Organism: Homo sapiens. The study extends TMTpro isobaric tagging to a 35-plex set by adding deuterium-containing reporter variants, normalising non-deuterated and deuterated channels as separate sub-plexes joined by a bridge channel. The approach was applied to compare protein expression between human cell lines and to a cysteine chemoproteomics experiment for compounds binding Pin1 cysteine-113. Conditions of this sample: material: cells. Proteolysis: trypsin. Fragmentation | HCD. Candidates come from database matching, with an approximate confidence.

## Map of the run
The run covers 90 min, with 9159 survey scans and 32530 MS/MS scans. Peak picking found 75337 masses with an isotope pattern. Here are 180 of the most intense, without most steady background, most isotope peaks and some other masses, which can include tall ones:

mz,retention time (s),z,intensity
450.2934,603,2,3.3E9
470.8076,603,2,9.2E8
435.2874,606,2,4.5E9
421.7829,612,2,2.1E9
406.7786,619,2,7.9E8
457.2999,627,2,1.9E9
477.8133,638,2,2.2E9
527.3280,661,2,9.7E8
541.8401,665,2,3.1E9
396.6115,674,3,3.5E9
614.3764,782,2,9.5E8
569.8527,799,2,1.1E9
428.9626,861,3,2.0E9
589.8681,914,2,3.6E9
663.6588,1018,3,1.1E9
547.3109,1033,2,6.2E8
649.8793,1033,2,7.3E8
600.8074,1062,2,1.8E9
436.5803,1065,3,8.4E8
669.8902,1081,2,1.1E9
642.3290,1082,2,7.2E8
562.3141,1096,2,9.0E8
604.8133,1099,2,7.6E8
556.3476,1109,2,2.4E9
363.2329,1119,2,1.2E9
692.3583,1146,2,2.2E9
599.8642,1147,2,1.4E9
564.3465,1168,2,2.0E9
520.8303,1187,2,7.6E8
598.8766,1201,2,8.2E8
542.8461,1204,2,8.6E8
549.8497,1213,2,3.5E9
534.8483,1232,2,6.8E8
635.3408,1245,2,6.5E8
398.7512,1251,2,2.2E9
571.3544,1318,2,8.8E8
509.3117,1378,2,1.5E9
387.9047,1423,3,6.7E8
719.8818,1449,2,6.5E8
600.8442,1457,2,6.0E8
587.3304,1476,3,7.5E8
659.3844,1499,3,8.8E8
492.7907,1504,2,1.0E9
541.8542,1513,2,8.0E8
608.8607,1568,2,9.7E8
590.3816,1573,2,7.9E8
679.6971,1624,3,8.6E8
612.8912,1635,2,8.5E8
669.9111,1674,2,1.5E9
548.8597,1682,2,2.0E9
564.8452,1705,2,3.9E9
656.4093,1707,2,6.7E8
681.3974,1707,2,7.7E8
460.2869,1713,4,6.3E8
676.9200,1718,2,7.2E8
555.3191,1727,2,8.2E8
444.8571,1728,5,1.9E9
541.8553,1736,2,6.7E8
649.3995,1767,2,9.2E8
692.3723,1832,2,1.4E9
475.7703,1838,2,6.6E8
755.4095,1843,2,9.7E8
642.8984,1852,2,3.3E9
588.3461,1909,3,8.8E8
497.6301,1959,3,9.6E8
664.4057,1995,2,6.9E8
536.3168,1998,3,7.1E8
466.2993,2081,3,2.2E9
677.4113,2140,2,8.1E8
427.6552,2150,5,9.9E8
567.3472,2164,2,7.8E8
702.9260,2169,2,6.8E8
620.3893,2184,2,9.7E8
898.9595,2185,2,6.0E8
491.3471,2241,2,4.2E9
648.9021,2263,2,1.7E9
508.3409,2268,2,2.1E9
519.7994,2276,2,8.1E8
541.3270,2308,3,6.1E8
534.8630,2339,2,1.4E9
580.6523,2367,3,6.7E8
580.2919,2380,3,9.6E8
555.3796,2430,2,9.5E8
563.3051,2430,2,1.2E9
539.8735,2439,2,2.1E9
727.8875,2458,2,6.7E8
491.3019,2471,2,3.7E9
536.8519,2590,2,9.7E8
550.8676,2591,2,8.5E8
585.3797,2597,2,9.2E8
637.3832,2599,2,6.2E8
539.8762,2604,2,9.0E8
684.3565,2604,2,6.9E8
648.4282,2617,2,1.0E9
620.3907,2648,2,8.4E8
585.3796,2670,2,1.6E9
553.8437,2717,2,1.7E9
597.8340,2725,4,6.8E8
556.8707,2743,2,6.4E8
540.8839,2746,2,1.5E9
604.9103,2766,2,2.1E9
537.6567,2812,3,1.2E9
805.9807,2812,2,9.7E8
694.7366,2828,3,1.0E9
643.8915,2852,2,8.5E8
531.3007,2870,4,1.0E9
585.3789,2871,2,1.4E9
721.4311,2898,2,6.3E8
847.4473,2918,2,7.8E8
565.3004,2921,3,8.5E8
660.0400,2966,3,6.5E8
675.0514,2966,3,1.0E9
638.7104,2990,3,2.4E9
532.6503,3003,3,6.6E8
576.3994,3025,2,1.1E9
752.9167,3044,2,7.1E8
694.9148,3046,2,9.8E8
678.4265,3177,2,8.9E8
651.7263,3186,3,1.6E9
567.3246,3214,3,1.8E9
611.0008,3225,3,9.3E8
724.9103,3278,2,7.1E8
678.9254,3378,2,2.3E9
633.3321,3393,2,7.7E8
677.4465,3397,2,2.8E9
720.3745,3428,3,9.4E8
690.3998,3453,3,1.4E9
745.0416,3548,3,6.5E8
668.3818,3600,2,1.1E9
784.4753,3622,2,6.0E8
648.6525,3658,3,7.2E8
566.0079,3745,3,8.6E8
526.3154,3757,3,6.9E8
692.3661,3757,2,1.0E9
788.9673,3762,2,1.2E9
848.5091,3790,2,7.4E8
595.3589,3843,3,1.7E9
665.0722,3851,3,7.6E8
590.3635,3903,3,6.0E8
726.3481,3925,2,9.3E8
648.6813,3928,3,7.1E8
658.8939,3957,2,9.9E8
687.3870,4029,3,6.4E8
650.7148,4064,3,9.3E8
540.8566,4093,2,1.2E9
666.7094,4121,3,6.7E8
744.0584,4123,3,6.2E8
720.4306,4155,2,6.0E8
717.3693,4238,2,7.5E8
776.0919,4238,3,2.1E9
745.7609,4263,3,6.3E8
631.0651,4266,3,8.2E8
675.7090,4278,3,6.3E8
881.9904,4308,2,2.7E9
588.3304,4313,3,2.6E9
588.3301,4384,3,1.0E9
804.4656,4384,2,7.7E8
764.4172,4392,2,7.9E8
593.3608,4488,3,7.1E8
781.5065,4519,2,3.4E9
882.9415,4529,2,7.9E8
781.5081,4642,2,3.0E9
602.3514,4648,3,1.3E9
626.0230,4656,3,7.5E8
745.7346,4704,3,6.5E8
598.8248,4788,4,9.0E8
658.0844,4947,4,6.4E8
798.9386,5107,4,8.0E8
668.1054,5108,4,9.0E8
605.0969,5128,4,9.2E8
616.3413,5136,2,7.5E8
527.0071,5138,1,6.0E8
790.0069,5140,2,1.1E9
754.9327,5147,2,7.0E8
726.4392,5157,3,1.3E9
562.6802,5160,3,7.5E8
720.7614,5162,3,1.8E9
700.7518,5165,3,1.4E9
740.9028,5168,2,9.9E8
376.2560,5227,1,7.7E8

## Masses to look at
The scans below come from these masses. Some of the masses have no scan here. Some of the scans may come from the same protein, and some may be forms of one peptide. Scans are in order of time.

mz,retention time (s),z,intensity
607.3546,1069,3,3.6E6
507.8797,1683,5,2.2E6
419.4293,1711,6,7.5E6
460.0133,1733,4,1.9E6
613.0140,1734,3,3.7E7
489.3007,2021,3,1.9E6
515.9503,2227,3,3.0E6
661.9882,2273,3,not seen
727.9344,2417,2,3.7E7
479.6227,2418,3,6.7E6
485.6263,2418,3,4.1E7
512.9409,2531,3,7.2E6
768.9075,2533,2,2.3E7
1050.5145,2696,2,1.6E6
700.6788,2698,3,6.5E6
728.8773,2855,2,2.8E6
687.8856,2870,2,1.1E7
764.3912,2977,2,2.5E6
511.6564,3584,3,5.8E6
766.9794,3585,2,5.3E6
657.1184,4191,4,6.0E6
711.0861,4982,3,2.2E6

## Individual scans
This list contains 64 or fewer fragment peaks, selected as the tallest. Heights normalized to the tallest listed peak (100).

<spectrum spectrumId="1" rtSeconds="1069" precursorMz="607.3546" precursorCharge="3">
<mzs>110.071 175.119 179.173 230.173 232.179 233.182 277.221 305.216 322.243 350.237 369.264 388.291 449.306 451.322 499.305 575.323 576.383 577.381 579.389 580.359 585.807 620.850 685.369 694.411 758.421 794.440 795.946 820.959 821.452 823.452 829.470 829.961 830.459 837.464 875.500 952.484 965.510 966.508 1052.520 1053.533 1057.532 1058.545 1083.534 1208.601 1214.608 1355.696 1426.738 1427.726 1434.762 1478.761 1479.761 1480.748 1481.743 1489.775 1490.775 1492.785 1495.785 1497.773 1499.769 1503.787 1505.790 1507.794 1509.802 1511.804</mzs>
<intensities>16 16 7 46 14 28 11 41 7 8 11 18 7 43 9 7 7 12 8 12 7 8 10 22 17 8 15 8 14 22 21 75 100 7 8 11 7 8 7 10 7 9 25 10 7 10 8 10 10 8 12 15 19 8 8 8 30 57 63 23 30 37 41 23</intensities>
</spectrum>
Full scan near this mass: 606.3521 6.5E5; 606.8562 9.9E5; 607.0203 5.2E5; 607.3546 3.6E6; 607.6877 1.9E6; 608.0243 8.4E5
Fragment matches: 451.322 is y1, 580.359 is y2, 694.411 is y3, 823.452 is y4, 952.484 is y5, 1083.534 is y6, 369.264 is b1(2+), 499.305 is b3(2+), 620.850 is b5(2+), 685.369 is b6(2+), 305.216 is tag ion
Candidate: [TMTpro]-K[TMTpro]MEENEK[TMTpro]
ID confidence: 0.90
From: Kinesin-1 heavy chain (KIF5B, P33176)

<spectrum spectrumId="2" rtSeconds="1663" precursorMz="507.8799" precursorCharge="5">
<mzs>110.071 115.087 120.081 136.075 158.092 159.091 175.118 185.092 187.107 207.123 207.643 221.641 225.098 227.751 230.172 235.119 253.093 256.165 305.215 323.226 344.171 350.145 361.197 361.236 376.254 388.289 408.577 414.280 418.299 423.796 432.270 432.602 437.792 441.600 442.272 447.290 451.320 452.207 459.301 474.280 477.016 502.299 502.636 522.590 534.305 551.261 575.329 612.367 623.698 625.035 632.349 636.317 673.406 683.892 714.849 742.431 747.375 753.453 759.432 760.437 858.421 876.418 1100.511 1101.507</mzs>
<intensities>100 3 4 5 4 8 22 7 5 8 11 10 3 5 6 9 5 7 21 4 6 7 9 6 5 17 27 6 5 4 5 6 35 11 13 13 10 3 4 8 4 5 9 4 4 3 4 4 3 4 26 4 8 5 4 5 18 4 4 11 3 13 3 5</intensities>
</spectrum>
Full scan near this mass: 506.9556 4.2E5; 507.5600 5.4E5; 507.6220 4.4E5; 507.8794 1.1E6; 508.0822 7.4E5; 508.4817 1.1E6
Fragment matches: 175.118 is y1, 361.197 is y2, 474.280 is y3, 575.329 is y4, 632.349 is y5, 747.375 is y6, 876.418 is y7, 1100.511 is y9, 442.272 is b1, 221.641 is b1(2+), 437.792 is b2(2+), 612.367 is b5(2+), 408.577 is b5(3+), 441.600 is b6(3+), 158.092 is y1-NH3, 344.171 is y2-NH3, 414.280 is a1, 207.123 is internal-PH-CO, 225.098 is internal-SH, 235.119 is internal-PH, 253.093 is internal-HD, 350.145 is internal-PHD, 110.071 is imm H, 159.091 is imm W, 305.215 is tag ion
Candidate: [TMTpro]-HK[TMTpro]PHDVISHEDGTLWR
ID confidence: 0.99
From: Nucleoporin NUP188 (NUP188, Q5SRE5)

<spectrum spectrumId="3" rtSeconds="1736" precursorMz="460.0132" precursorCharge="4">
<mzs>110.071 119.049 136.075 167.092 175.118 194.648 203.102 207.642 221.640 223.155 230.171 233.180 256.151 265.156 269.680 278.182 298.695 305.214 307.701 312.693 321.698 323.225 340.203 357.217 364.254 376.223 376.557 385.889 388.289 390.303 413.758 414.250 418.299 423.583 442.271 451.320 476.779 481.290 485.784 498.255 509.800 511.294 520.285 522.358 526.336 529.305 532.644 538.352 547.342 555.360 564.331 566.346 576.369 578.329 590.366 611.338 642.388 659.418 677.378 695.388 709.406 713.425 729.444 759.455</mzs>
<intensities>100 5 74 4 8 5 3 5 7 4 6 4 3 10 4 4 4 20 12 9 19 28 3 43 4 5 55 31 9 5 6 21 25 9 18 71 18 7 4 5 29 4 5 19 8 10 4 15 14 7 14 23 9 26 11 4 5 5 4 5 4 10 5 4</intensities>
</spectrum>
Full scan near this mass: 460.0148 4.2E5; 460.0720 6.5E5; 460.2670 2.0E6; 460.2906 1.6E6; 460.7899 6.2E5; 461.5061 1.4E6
Fragment matches: 451.320 is y1, 566.346 is y2, 695.388 is y3, 442.271 is b1, 221.640 is b1(2+), 529.305 is b2, 265.156 is b2(2+), 642.388 is b3, 321.698 is b3(2+), 713.425 is b4, 357.217 is b4(2+), 413.758 is b5(2+), 485.784 is b7(2+), 677.378 is y3-H2O, 511.294 is b2-H2O, 256.151 is b2-H2O(2+), 312.693 is b3-H2O(2+), 476.779 is b7-H2O(2+), 110.071 is imm H, 305.214 is tag ion
Candidate: [TMTpro]-HSLALGSATEDK[TMTpro]
ID confidence: 0.99
From: Nucleoporin NUP188 (NUP188, Q5SRE5)

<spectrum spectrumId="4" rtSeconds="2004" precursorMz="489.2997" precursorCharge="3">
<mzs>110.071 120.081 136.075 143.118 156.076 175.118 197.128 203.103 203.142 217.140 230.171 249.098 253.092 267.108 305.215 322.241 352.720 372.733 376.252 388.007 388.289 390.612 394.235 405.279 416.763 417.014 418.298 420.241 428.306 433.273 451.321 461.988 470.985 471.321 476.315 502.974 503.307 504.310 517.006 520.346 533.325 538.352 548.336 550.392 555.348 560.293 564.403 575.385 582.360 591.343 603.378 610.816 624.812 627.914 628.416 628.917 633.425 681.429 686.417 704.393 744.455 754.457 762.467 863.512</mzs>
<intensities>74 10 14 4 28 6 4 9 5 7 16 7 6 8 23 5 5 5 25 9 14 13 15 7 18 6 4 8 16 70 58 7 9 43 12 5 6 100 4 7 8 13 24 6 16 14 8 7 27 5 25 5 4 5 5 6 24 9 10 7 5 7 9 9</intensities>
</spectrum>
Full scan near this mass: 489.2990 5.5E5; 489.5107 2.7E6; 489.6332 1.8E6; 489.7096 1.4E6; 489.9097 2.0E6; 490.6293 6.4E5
Fragment matches: 451.321 is y1, 538.352 is y2, 762.467 is y4, 863.512 is y5, 433.273 is b1, 504.310 is b2, 603.378 is b3, 520.346 is y2-H2O, 633.425 is y3-H2O, 744.455 is y4-H2O, 372.733 is y4-H2O(2+), 686.417 is b4-H2O, 405.279 is a1, 476.315 is a2, 575.385 is a3, 305.215 is tag ion
Candidate: [TMTpro]-QAVTE[Dehydrated]LSK[TMTpro]
ID confidence: 0.30
Lower-ranked matches: [TMTpro]-QAVTELS[Dehydrated]K[TMTpro] 0.20; [TMTpro]-QAVT[Dehydrated]ELSK[TMTpro] 0.15
Positional isomers that this scan does not fully resolve.
From: RNA polymerase II-associated protein 3 (RPAP3, Q9H6T3), if the peptide is right

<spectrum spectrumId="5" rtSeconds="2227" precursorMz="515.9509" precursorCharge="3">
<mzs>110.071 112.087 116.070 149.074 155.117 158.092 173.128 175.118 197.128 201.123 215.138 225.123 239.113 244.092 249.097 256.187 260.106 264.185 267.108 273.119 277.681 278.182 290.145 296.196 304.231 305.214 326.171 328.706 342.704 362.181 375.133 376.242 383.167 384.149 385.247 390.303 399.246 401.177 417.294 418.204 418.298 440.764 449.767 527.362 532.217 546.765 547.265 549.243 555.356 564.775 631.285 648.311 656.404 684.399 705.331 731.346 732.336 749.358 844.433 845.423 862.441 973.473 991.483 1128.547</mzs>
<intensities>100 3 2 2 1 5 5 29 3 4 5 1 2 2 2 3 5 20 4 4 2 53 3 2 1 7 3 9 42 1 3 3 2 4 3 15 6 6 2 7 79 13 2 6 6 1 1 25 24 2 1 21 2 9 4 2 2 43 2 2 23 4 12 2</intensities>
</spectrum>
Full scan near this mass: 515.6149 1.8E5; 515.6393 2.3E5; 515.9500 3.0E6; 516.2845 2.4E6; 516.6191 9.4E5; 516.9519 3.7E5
Fragment matches: 175.118 is y1, 290.145 is y2, 418.204 is y3, 549.243 is y4, 648.311 is y5, 749.358 is y6, 862.441 is y7, 991.483 is y8, 1128.547 is y9, 564.775 is y9(2+), 418.298 is b1, 555.356 is b2, 278.182 is b2(2+), 684.399 is b3, 342.704 is b3(2+), 399.246 is b4(2+), 449.767 is b5(2+), 158.092 is y1-NH3, 273.119 is y2-NH3, 401.177 is y3-NH3, 532.217 is y4-NH3, 631.285 is y5-NH3, 731.346 is y6-H2O, 732.336 is y6-NH3, 844.433 is y7-H2O, 845.423 is y7-NH3, 973.473 is y8-H2O, 440.764 is b5-H2O(2+), 390.303 is a1, 527.362 is a2, 656.404 is a3, 173.128 is internal-TV-CO, 197.128 is internal-LT-H2O, 201.123 is internal-TV, 215.138 is internal-LT, 239.113 is internal-HE-CO, 244.092 is internal-QD, 249.097 is internal-HE-H2O, 260.106 is internal-MQ, 267.108 is internal-HE, 375.133 is internal-MQD, 110.071 is imm H, 112.087 is imm R-NH3, 305.214 is tag ion
Candidate: [TMTpro]-LHELTVMQDR
ID confidence: 0.99
From: Kinesin-1 heavy chain (KIF5B, P33176)

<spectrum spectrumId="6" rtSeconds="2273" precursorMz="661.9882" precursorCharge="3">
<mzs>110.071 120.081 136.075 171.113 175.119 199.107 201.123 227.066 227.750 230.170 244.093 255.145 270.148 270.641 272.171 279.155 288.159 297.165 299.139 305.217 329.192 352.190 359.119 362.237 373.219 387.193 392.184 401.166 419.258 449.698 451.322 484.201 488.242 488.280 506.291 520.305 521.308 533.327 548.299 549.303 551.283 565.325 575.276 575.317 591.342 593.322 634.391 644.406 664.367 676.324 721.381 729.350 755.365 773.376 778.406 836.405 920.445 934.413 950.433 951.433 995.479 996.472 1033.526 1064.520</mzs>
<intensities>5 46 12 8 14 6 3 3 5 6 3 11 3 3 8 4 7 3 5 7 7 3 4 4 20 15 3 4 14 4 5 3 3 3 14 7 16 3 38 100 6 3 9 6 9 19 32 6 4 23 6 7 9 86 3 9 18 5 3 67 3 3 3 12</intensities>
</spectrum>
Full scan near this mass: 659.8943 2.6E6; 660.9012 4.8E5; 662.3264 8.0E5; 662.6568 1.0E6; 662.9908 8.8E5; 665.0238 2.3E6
Fragment matches: 175.119 is y1, 272.171 is y2, 373.219 is y3, 488.242 is y4, 575.276 is y5, 676.324 is y6, 773.376 is y7, 387.193 is y7(2+), 920.445 is y8, 1033.526 is y9, 419.258 is b1, 506.291 is b2, 593.322 is b3, 721.381 is b4, 836.405 is b5, 951.433 is b6, 1064.520 is b7, 255.145 is y2-NH3, 755.365 is y7-H2O, 488.280 is b2-H2O, 575.317 is b3-H2O, 934.413 is b6-NH3, 565.325 is a3, 171.113 is internal-PT-CO, 199.107 is internal-PT, 244.093 is internal-QD, 359.119 is internal-QDD, 401.166 is internal-PTSD, 120.081 is imm F, 305.217 is tag ion
Candidate: [TMTpro]-NSSQDDLFPTSDTPR
ID confidence: 0.99
From: RNA polymerase II-associated protein 3 (RPAP3, Q9H6T3)

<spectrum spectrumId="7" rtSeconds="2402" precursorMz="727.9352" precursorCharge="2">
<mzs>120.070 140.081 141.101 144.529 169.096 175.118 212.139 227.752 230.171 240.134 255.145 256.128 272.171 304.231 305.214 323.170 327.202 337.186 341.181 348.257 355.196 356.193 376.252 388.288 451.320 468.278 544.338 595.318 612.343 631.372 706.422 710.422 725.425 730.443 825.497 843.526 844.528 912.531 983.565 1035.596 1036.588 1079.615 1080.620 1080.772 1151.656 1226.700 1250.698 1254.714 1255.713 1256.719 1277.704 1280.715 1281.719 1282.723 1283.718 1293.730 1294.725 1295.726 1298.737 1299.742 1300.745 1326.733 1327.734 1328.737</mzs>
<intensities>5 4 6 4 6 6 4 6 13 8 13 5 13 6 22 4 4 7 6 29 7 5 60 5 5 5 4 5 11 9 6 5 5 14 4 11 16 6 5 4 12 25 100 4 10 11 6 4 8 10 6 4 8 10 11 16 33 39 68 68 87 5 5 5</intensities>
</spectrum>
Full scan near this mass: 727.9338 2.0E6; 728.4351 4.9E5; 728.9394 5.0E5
Fragment matches: 175.118 is y1, 272.171 is y2, 612.343 is y6, 725.425 is y7, 1079.615 is y11, 376.252 is b1, 544.338 is b3, 631.372 is b4, 730.443 is b5, 843.526 is b6, 255.145 is y2-NH3, 356.193 is y3-NH3, 595.318 is y6-NH3, 348.257 is a1, 240.134 is internal-PAA, 256.128 is internal-PAS, 341.181 is internal-PAAT, 355.196 is internal-PASV, 468.278 is internal-PASVL, 305.214 is tag ion
Candidate: [TMTpro]-APASVLPAATPR
ID confidence: 0.99
From: cAMP-dependent protein kinase type II-alpha regulatory subunit (PRKAR2A, P13861)

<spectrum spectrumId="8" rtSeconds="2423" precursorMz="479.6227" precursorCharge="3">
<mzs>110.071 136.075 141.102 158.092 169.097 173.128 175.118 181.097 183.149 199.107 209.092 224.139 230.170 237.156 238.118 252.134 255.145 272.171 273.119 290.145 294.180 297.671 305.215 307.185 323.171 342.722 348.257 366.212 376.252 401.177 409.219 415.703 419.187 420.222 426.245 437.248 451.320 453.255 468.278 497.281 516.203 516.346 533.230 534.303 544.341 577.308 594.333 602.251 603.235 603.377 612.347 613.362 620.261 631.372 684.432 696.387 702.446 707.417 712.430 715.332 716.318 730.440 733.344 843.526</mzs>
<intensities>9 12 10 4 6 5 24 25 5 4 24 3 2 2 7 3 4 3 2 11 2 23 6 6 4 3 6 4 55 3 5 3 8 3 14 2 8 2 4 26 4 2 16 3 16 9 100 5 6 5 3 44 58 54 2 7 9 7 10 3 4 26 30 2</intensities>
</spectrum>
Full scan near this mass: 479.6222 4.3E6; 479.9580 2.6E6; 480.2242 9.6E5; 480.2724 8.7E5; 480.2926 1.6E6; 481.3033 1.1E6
Relative to scan 7, this peptide measures about 18.01 Da lighter. The peaks in common include that scan's b1, b3, b4, b5, b6, y1 and y2. Shifted by that mass: that scan's y6 to 594.333, y7 to 707.417.
Fragment matches: 175.118 is y1, 272.171 is y2, 426.245 is y4, 497.281 is y5, 594.333 is y6, 297.671 is y6(2+), 707.417 is y7, 376.252 is b1, 544.341 is b3, 631.372 is b4, 730.440 is b5, 843.526 is b6, 158.092 is y1-NH3, 255.145 is y2-NH3, 409.219 is y4-NH3, 577.308 is y6-NH3, 613.362 is b4-H2O, 712.430 is b5-H2O, 348.257 is a1, 516.346 is a3, 603.377 is a4, 702.446 is a5, 141.102 is internal-PA-CO, 169.097 is internal-PA, 181.097 is internal-T[Dehydrated]P, 252.134 is internal-AT[Dehydrated]P, 323.171 is internal-PAAT[Dehydrated], 420.222 is internal-PAAT[Dehydrated]P, 468.278 is internal-PASVL, 305.215 is tag ion
Candidate: [TMTpro]-APASVLPAAT[Dehydrated]PR
ID confidence: 0.90
From: cAMP-dependent protein kinase type II-alpha regulatory subunit (PRKAR2A, P13861)

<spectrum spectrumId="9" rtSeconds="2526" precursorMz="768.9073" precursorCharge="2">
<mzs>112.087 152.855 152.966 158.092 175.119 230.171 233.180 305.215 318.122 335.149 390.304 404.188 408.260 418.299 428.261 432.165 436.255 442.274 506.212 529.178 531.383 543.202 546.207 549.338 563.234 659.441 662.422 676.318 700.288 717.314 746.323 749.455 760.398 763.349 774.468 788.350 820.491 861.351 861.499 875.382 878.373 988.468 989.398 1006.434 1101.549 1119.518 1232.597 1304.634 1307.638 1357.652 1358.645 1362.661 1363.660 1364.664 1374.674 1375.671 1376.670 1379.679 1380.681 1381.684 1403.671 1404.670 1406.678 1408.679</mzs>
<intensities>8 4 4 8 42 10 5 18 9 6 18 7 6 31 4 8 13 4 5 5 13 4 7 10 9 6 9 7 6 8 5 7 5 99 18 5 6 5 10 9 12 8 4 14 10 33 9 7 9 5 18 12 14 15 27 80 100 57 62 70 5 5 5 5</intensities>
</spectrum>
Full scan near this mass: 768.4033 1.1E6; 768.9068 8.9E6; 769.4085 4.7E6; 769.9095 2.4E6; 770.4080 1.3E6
Fragment matches: 175.119 is y1, 335.149 is y2, 506.212 is y4, 563.234 is y5, 676.318 is y6, 763.349 is y7, 878.373 is y8, 1006.434 is y9, 1119.518 is y10, 418.299 is b1, 531.383 is b2, 659.441 is b3, 774.468 is b4, 861.499 is b5, 158.092 is y1-NH3, 318.122 is y2-NH3, 432.165 is y3-NH3, 546.207 is y5-NH3, 746.323 is y7-NH3, 861.351 is y8-NH3, 390.304 is a1, 760.398 is parent-NH3(2+), 112.087 is imm R-NH3, 305.215 is tag ion
Candidate: [TMTpro]-ILQDSLGGNC[Carbamidomethyl]R
ID confidence: 0.99
From: Kinesin-1 heavy chain (KIF5B, P33176) (or a close relative)

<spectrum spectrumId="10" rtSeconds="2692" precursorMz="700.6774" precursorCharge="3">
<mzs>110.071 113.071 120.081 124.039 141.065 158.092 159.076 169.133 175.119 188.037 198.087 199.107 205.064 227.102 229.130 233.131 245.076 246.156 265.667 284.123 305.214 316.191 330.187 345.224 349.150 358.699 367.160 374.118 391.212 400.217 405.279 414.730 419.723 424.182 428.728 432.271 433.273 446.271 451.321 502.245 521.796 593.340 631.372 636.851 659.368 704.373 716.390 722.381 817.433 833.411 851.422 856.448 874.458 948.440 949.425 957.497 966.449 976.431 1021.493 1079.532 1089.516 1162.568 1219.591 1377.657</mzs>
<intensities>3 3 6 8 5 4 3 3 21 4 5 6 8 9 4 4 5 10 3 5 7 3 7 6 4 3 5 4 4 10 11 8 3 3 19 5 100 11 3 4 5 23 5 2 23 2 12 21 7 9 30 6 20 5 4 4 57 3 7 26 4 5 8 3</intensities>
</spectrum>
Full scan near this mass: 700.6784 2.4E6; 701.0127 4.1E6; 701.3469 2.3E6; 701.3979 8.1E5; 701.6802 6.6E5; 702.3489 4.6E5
Fragment matches: 175.119 is y1, 246.156 is y2, 345.224 is y3, 446.271 is y4, 593.340 is y5, 722.381 is y6, 851.422 is y7, 966.449 is y8, 1079.532 is y9, 433.273 is b1, 659.368 is b3, 716.390 is b4, 817.433 is b5, 874.458 is b6, 1021.493 is b7, 158.092 is y1-NH3, 229.130 is y2-NH3, 704.373 is y6-H2O, 833.411 is y7-H2O, 948.440 is y8-H2O, 949.425 is y8-NH3, 1162.568 is y10-CH4SO, 1219.591 is y11-CH4SO, 1377.657 is y13-CH4SO, 856.448 is b6-H2O, 957.497 is b7-CH4SO, 405.279 is a1, 631.372 is a3, 141.065 is internal-GT-H2O, 159.076 is internal-GT, 199.107 is internal-PE-CO, 205.064 is internal-GM[Oxidation], 227.102 is internal-PE, 245.076 is internal-DE, 284.123 is internal-PEG, 374.118 is internal-DEE, 120.081 is imm F, 305.214 is tag ion
Candidate: [TMTpro]-QPEGTGM[Oxidation]IDEEFTVAR
ID confidence: 0.99
From: Kinesin-1 heavy chain (KIF5B, P33176)

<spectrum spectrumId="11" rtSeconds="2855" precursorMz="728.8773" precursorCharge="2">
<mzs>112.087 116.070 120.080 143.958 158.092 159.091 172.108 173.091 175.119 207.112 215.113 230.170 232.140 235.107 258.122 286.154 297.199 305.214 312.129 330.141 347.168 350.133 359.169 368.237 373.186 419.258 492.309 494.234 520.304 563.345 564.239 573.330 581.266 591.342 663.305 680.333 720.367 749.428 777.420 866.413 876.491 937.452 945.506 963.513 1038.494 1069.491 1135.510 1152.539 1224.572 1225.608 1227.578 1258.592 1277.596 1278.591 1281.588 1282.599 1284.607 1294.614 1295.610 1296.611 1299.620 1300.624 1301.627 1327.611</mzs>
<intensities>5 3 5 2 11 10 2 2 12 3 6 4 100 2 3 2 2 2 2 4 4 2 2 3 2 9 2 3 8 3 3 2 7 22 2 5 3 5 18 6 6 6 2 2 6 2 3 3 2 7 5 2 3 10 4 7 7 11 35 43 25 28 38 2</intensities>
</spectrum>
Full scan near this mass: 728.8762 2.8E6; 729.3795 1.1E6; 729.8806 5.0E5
Fragment matches: 175.119 is y1, 232.140 is y2, 347.168 is y3, 494.234 is y4, 581.266 is y5, 680.333 is y6, 866.413 is y7, 937.452 is y8, 1038.494 is y9, 419.258 is b1, 520.304 is b2, 591.342 is b3, 777.420 is b4, 876.491 is b5, 963.513 is b6, 1225.608 is b8, 158.092 is y1-NH3, 215.113 is y2-NH3, 330.141 is y3-NH3, 564.239 is y5-NH3, 663.305 is y6-NH3, 573.330 is b3-H2O, 945.506 is b6-H2O, 492.309 is a2, 563.345 is a3, 749.428 is a4, 720.367 is parent-NH3(2+), 173.091 is internal-TA, 207.112 is internal-SF-CO, 235.107 is internal-SF, 258.122 is internal-AW, 286.154 is internal-WV, 350.133 is internal-SFD, 359.169 is internal-TAW, 373.186 is internal-WVS, 112.087 is imm R-NH3, 120.080 is imm F, 159.091 is imm W, 305.214 is tag ion
Candidate: [TMTpro]-NTAWVSFDGR
ID confidence: 0.99
From: NAD kinase (NADK, O95544)

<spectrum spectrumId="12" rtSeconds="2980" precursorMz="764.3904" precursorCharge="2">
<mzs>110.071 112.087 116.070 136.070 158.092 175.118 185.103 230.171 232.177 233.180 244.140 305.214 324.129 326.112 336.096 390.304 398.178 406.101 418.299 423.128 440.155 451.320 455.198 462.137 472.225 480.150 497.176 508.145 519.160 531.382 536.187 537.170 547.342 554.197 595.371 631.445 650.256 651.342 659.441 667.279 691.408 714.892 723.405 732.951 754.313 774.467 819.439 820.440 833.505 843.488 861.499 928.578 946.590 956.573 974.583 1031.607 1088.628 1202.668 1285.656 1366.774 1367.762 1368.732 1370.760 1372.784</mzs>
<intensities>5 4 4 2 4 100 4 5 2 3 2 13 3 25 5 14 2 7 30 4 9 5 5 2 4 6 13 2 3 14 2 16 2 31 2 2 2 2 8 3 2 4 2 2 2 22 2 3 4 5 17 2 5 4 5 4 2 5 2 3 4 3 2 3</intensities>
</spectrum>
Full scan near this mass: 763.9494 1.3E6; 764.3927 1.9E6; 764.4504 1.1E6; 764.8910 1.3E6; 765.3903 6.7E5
Compared with scan 9, this peptide measures about 9.03 Da lighter. Recurring here: that scan's b1, b2, b3, b4, b5 and y1. Moved by the same mass: scan 9's y2 to 326.112, y4 to 497.176, y5 to 554.197, y6 to 667.279, y7 to 754.313.
Fragment matches: 175.118 is y1, 326.112 is y2, 440.155 is y3, 497.176 is y4, 554.197 is y5, 667.279 is y6, 754.313 is y7, 418.299 is b1, 531.382 is b2, 659.441 is b3, 774.467 is b4, 861.499 is b5, 974.583 is b6, 1031.607 is b7, 1088.628 is b8, 1202.668 is b9, 158.092 is y1-NH3, 423.128 is y3-NH3, 480.150 is y4-NH3, 537.170 is y5-NH3, 650.256 is y6-NH3, 843.488 is b5-H2O, 956.573 is b6-H2O, 390.304 is a1, 631.445 is a3, 833.505 is a5, 946.590 is a6, 112.087 is imm R-NH3, 305.214 is tag ion
Candidate: [TMTpro]-ILQDSLGGNC[Trioxidation]R
ID confidence: 0.90
From: Kinesin-1 heavy chain (KIF5B, P33176) (or a close relative)

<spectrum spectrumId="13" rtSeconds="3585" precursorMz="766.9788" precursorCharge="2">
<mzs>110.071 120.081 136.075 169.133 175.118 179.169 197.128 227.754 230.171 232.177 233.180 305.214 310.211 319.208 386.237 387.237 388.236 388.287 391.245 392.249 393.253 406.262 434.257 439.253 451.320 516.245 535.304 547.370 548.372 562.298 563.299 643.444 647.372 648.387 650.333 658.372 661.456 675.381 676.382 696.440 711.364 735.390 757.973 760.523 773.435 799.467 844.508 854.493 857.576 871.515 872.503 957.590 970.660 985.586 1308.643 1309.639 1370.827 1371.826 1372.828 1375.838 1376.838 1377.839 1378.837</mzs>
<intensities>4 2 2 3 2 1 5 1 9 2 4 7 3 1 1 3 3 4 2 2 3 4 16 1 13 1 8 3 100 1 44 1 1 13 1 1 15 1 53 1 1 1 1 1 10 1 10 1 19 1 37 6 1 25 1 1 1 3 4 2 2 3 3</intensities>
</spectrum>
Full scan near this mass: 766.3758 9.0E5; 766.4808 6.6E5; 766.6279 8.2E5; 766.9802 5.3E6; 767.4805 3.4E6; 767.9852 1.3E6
Fragment matches: 451.320 is y1, 548.372 is y2, 661.456 is y3, 760.523 is y4, 857.576 is y5, 970.660 is y6, 434.257 is b1, 563.299 is b2, 676.382 is b3, 773.435 is b4, 872.503 is b5, 985.586 is b6, 643.444 is y3-H2O, 658.372 is b3-H2O, 854.493 is b5-H2O, 406.262 is a1, 535.304 is a2, 648.387 is a3, 844.508 is a5, 957.590 is a6, 757.973 is parent-H2O(2+), 169.133 is internal-PV-CO, 197.128 is internal-PV, 310.211 is internal-LPV, 439.253 is internal-ELPV, 305.214 is tag ion
Candidate: [TMTpro]-EELPVIPK[TMTpro]
ID confidence: 0.99
From: Coiled-coil domain-containing protein 86 (CCDC86, Q9H6F5)

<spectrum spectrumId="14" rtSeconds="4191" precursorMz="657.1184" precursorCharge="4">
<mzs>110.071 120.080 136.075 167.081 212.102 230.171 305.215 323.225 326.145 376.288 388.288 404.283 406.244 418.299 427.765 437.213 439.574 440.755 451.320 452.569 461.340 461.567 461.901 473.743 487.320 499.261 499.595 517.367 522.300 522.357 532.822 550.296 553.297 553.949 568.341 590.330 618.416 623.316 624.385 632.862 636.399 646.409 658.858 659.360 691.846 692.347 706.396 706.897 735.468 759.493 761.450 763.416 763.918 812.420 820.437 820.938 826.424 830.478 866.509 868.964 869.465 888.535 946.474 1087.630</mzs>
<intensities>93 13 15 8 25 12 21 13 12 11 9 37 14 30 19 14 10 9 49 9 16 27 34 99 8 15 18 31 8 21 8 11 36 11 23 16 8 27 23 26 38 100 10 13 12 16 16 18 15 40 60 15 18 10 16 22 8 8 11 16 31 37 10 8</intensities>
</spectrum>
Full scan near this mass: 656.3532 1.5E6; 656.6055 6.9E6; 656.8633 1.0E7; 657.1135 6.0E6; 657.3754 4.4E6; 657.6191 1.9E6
Fragment matches: 451.320 is y1, 532.822 is y6(2+), 568.341 is y7(2+), 632.862 is y8(2+), 706.396 is y9(2+), 763.416 is y10(2+), 820.437 is y11(2+), 868.964 is y12(2+), 404.283 is b1, 517.367 is b2, 646.409 is b3, 759.493 is b4, 888.535 is b5, 376.288 is a1, 618.416 is a3, 326.145 is internal-PNN, 120.080 is imm F, 305.215 is tag ion, 706.897 is y9(2+) isotope, 763.918 is y10(2+) isotope, 820.938 is y11(2+) isotope, 869.465 is y12(2+) isotope
Candidate: [TMTpro]-VLELEPNNFEATNELRK[TMTpro] as its M+1 isotope
ID confidence: 0.98
From: RNA polymerase II-associated protein 3 (RPAP3, Q9H6T3)

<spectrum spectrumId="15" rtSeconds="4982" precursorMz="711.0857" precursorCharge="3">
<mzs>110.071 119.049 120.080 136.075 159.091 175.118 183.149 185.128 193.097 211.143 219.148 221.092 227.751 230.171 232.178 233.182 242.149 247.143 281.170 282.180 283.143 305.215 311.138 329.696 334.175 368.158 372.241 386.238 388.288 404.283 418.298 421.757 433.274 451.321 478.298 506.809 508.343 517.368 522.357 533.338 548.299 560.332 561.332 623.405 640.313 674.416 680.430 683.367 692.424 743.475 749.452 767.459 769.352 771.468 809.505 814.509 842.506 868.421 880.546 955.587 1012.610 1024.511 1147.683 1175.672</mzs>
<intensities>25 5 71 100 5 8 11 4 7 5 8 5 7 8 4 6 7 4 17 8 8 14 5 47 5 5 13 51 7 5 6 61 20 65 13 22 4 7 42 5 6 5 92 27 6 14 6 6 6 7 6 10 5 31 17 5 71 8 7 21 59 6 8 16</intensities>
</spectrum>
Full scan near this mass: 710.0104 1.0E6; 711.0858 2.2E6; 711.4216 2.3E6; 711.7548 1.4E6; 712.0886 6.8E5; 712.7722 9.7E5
Fragment matches: 451.321 is y1, 522.357 is y2, 623.405 is y3, 809.505 is y5, 433.274 is b1, 561.332 is b2, 771.468 is b4, 842.506 is b5, 955.587 is b6, 1012.610 is b7, 1175.672 is b8, 692.424 is y4-H2O, 533.338 is a2, 743.475 is a4, 814.509 is a5, 1147.683 is a8, 183.149 is internal-PL-CO, 185.128 is internal-LA, 193.097 is internal-GY-CO, 211.143 is internal-PL, 219.148 is internal-FV-CO, 221.092 is internal-GY, 242.149 is internal-ALG, 247.143 is internal-FV, 282.180 is internal-PLA, 283.143 is internal-YF-CO, 311.138 is internal-YF, 334.175 is internal-LGY, 368.158 is internal-GYF, 120.080 is imm F, 136.075 is imm Y, 305.215 is tag ion
Candidate: [TMTpro]-QQPLALGYFVSTAK[TMTpro]
ID confidence: 0.99
From: Mediator of RNA polymerase II transcription subunit 13 (MED13, Q9UHV7) (or a close relative)

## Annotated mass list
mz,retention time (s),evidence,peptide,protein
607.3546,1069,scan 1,[TMTpro]-K[TMTpro]MEENEK[TMTpro],KIF5B
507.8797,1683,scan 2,[TMTpro]-HK[TMTpro]PHDVISHEDGTLWR,NUP188
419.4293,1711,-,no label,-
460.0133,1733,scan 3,[TMTpro]-HSLALGSATEDK[TMTpro],NUP188
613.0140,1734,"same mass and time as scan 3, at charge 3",[TMTpro]-HSLALGSATEDK[TMTpro],NUP188
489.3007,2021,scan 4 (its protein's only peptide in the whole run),[TMTpro]-QAVTE[Dehydrated]LSK[TMTpro] (only a guess),"RPAP3, if the peptide is right (rests on one peptide)"
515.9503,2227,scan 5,[TMTpro]-LHELTVMQDR,KIF5B
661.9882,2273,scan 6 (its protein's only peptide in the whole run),[TMTpro]-NSSQDDLFPTSDTPR,RPAP3 (rests on one peptide)
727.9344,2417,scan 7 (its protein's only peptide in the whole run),[TMTpro]-APASVLPAATPR,PRKAR2A (rests on one peptide)
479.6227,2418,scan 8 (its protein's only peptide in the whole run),[TMTpro]-APASVLPAAT[Dehydrated]PR,PRKAR2A (rests on one peptide)
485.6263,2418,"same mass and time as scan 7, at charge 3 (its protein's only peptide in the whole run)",[TMTpro]-APASVLPAATPR,PRKAR2A (rests on one peptide)
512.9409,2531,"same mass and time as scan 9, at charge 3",[TMTpro]-ILQDSLGGNC[Carbamidomethyl]R,KIF5B (or a close relative)
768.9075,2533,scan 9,[TMTpro]-ILQDSLGGNC[Carbamidomethyl]R,KIF5B (or a close relative)
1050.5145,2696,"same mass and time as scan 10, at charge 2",[TMTpro]-QPEGTGM[Oxidation]IDEEFTVAR,KIF5B
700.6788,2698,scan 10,[TMTpro]-QPEGTGM[Oxidation]IDEEFTVAR,KIF5B
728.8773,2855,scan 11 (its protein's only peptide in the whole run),[TMTpro]-NTAWVSFDGR,NADK (rests on one peptide)
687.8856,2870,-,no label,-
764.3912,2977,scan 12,[TMTpro]-ILQDSLGGNC[Trioxidation]R,KIF5B (or a close relative)
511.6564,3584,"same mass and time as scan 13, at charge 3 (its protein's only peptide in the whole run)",[TMTpro]-EELPVIPK[TMTpro],CCDC86 (rests on one peptide)
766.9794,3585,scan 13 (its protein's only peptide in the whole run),[TMTpro]-EELPVIPK[TMTpro],CCDC86 (rests on one peptide)
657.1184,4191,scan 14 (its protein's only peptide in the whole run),[TMTpro]-VLELEPNNFEATNELRK[TMTpro] as its M+1 isotope,RPAP3 (rests on one peptide)
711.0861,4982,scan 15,[TMTpro]-QQPLALGYFVSTAK[TMTpro],MED13 (or a close relative)

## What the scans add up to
- Scans 1, 5, 9, 10 and 12: 4 peptides of Kinesin-1 heavy chain (KIF5B, P33176). These scans cover residues 285-295, 576-591, 621-627 and 765-774 of its 963 residues. 1 of the peptides could also come from a close relative.
- Scans 2 and 3: 2 peptides of Nucleoporin NUP188 (NUP188, Q5SRE5). These scans cover residues 480-495 and 1251-1262 of its 1749 residues.
- Scans 6 and 14: 2 peptides of RNA polymerase II-associated protein 3 (RPAP3, Q9H6T3). These scans cover residues 227-243 and 479-493 of its 665 residues. Scan 4 may belong here too.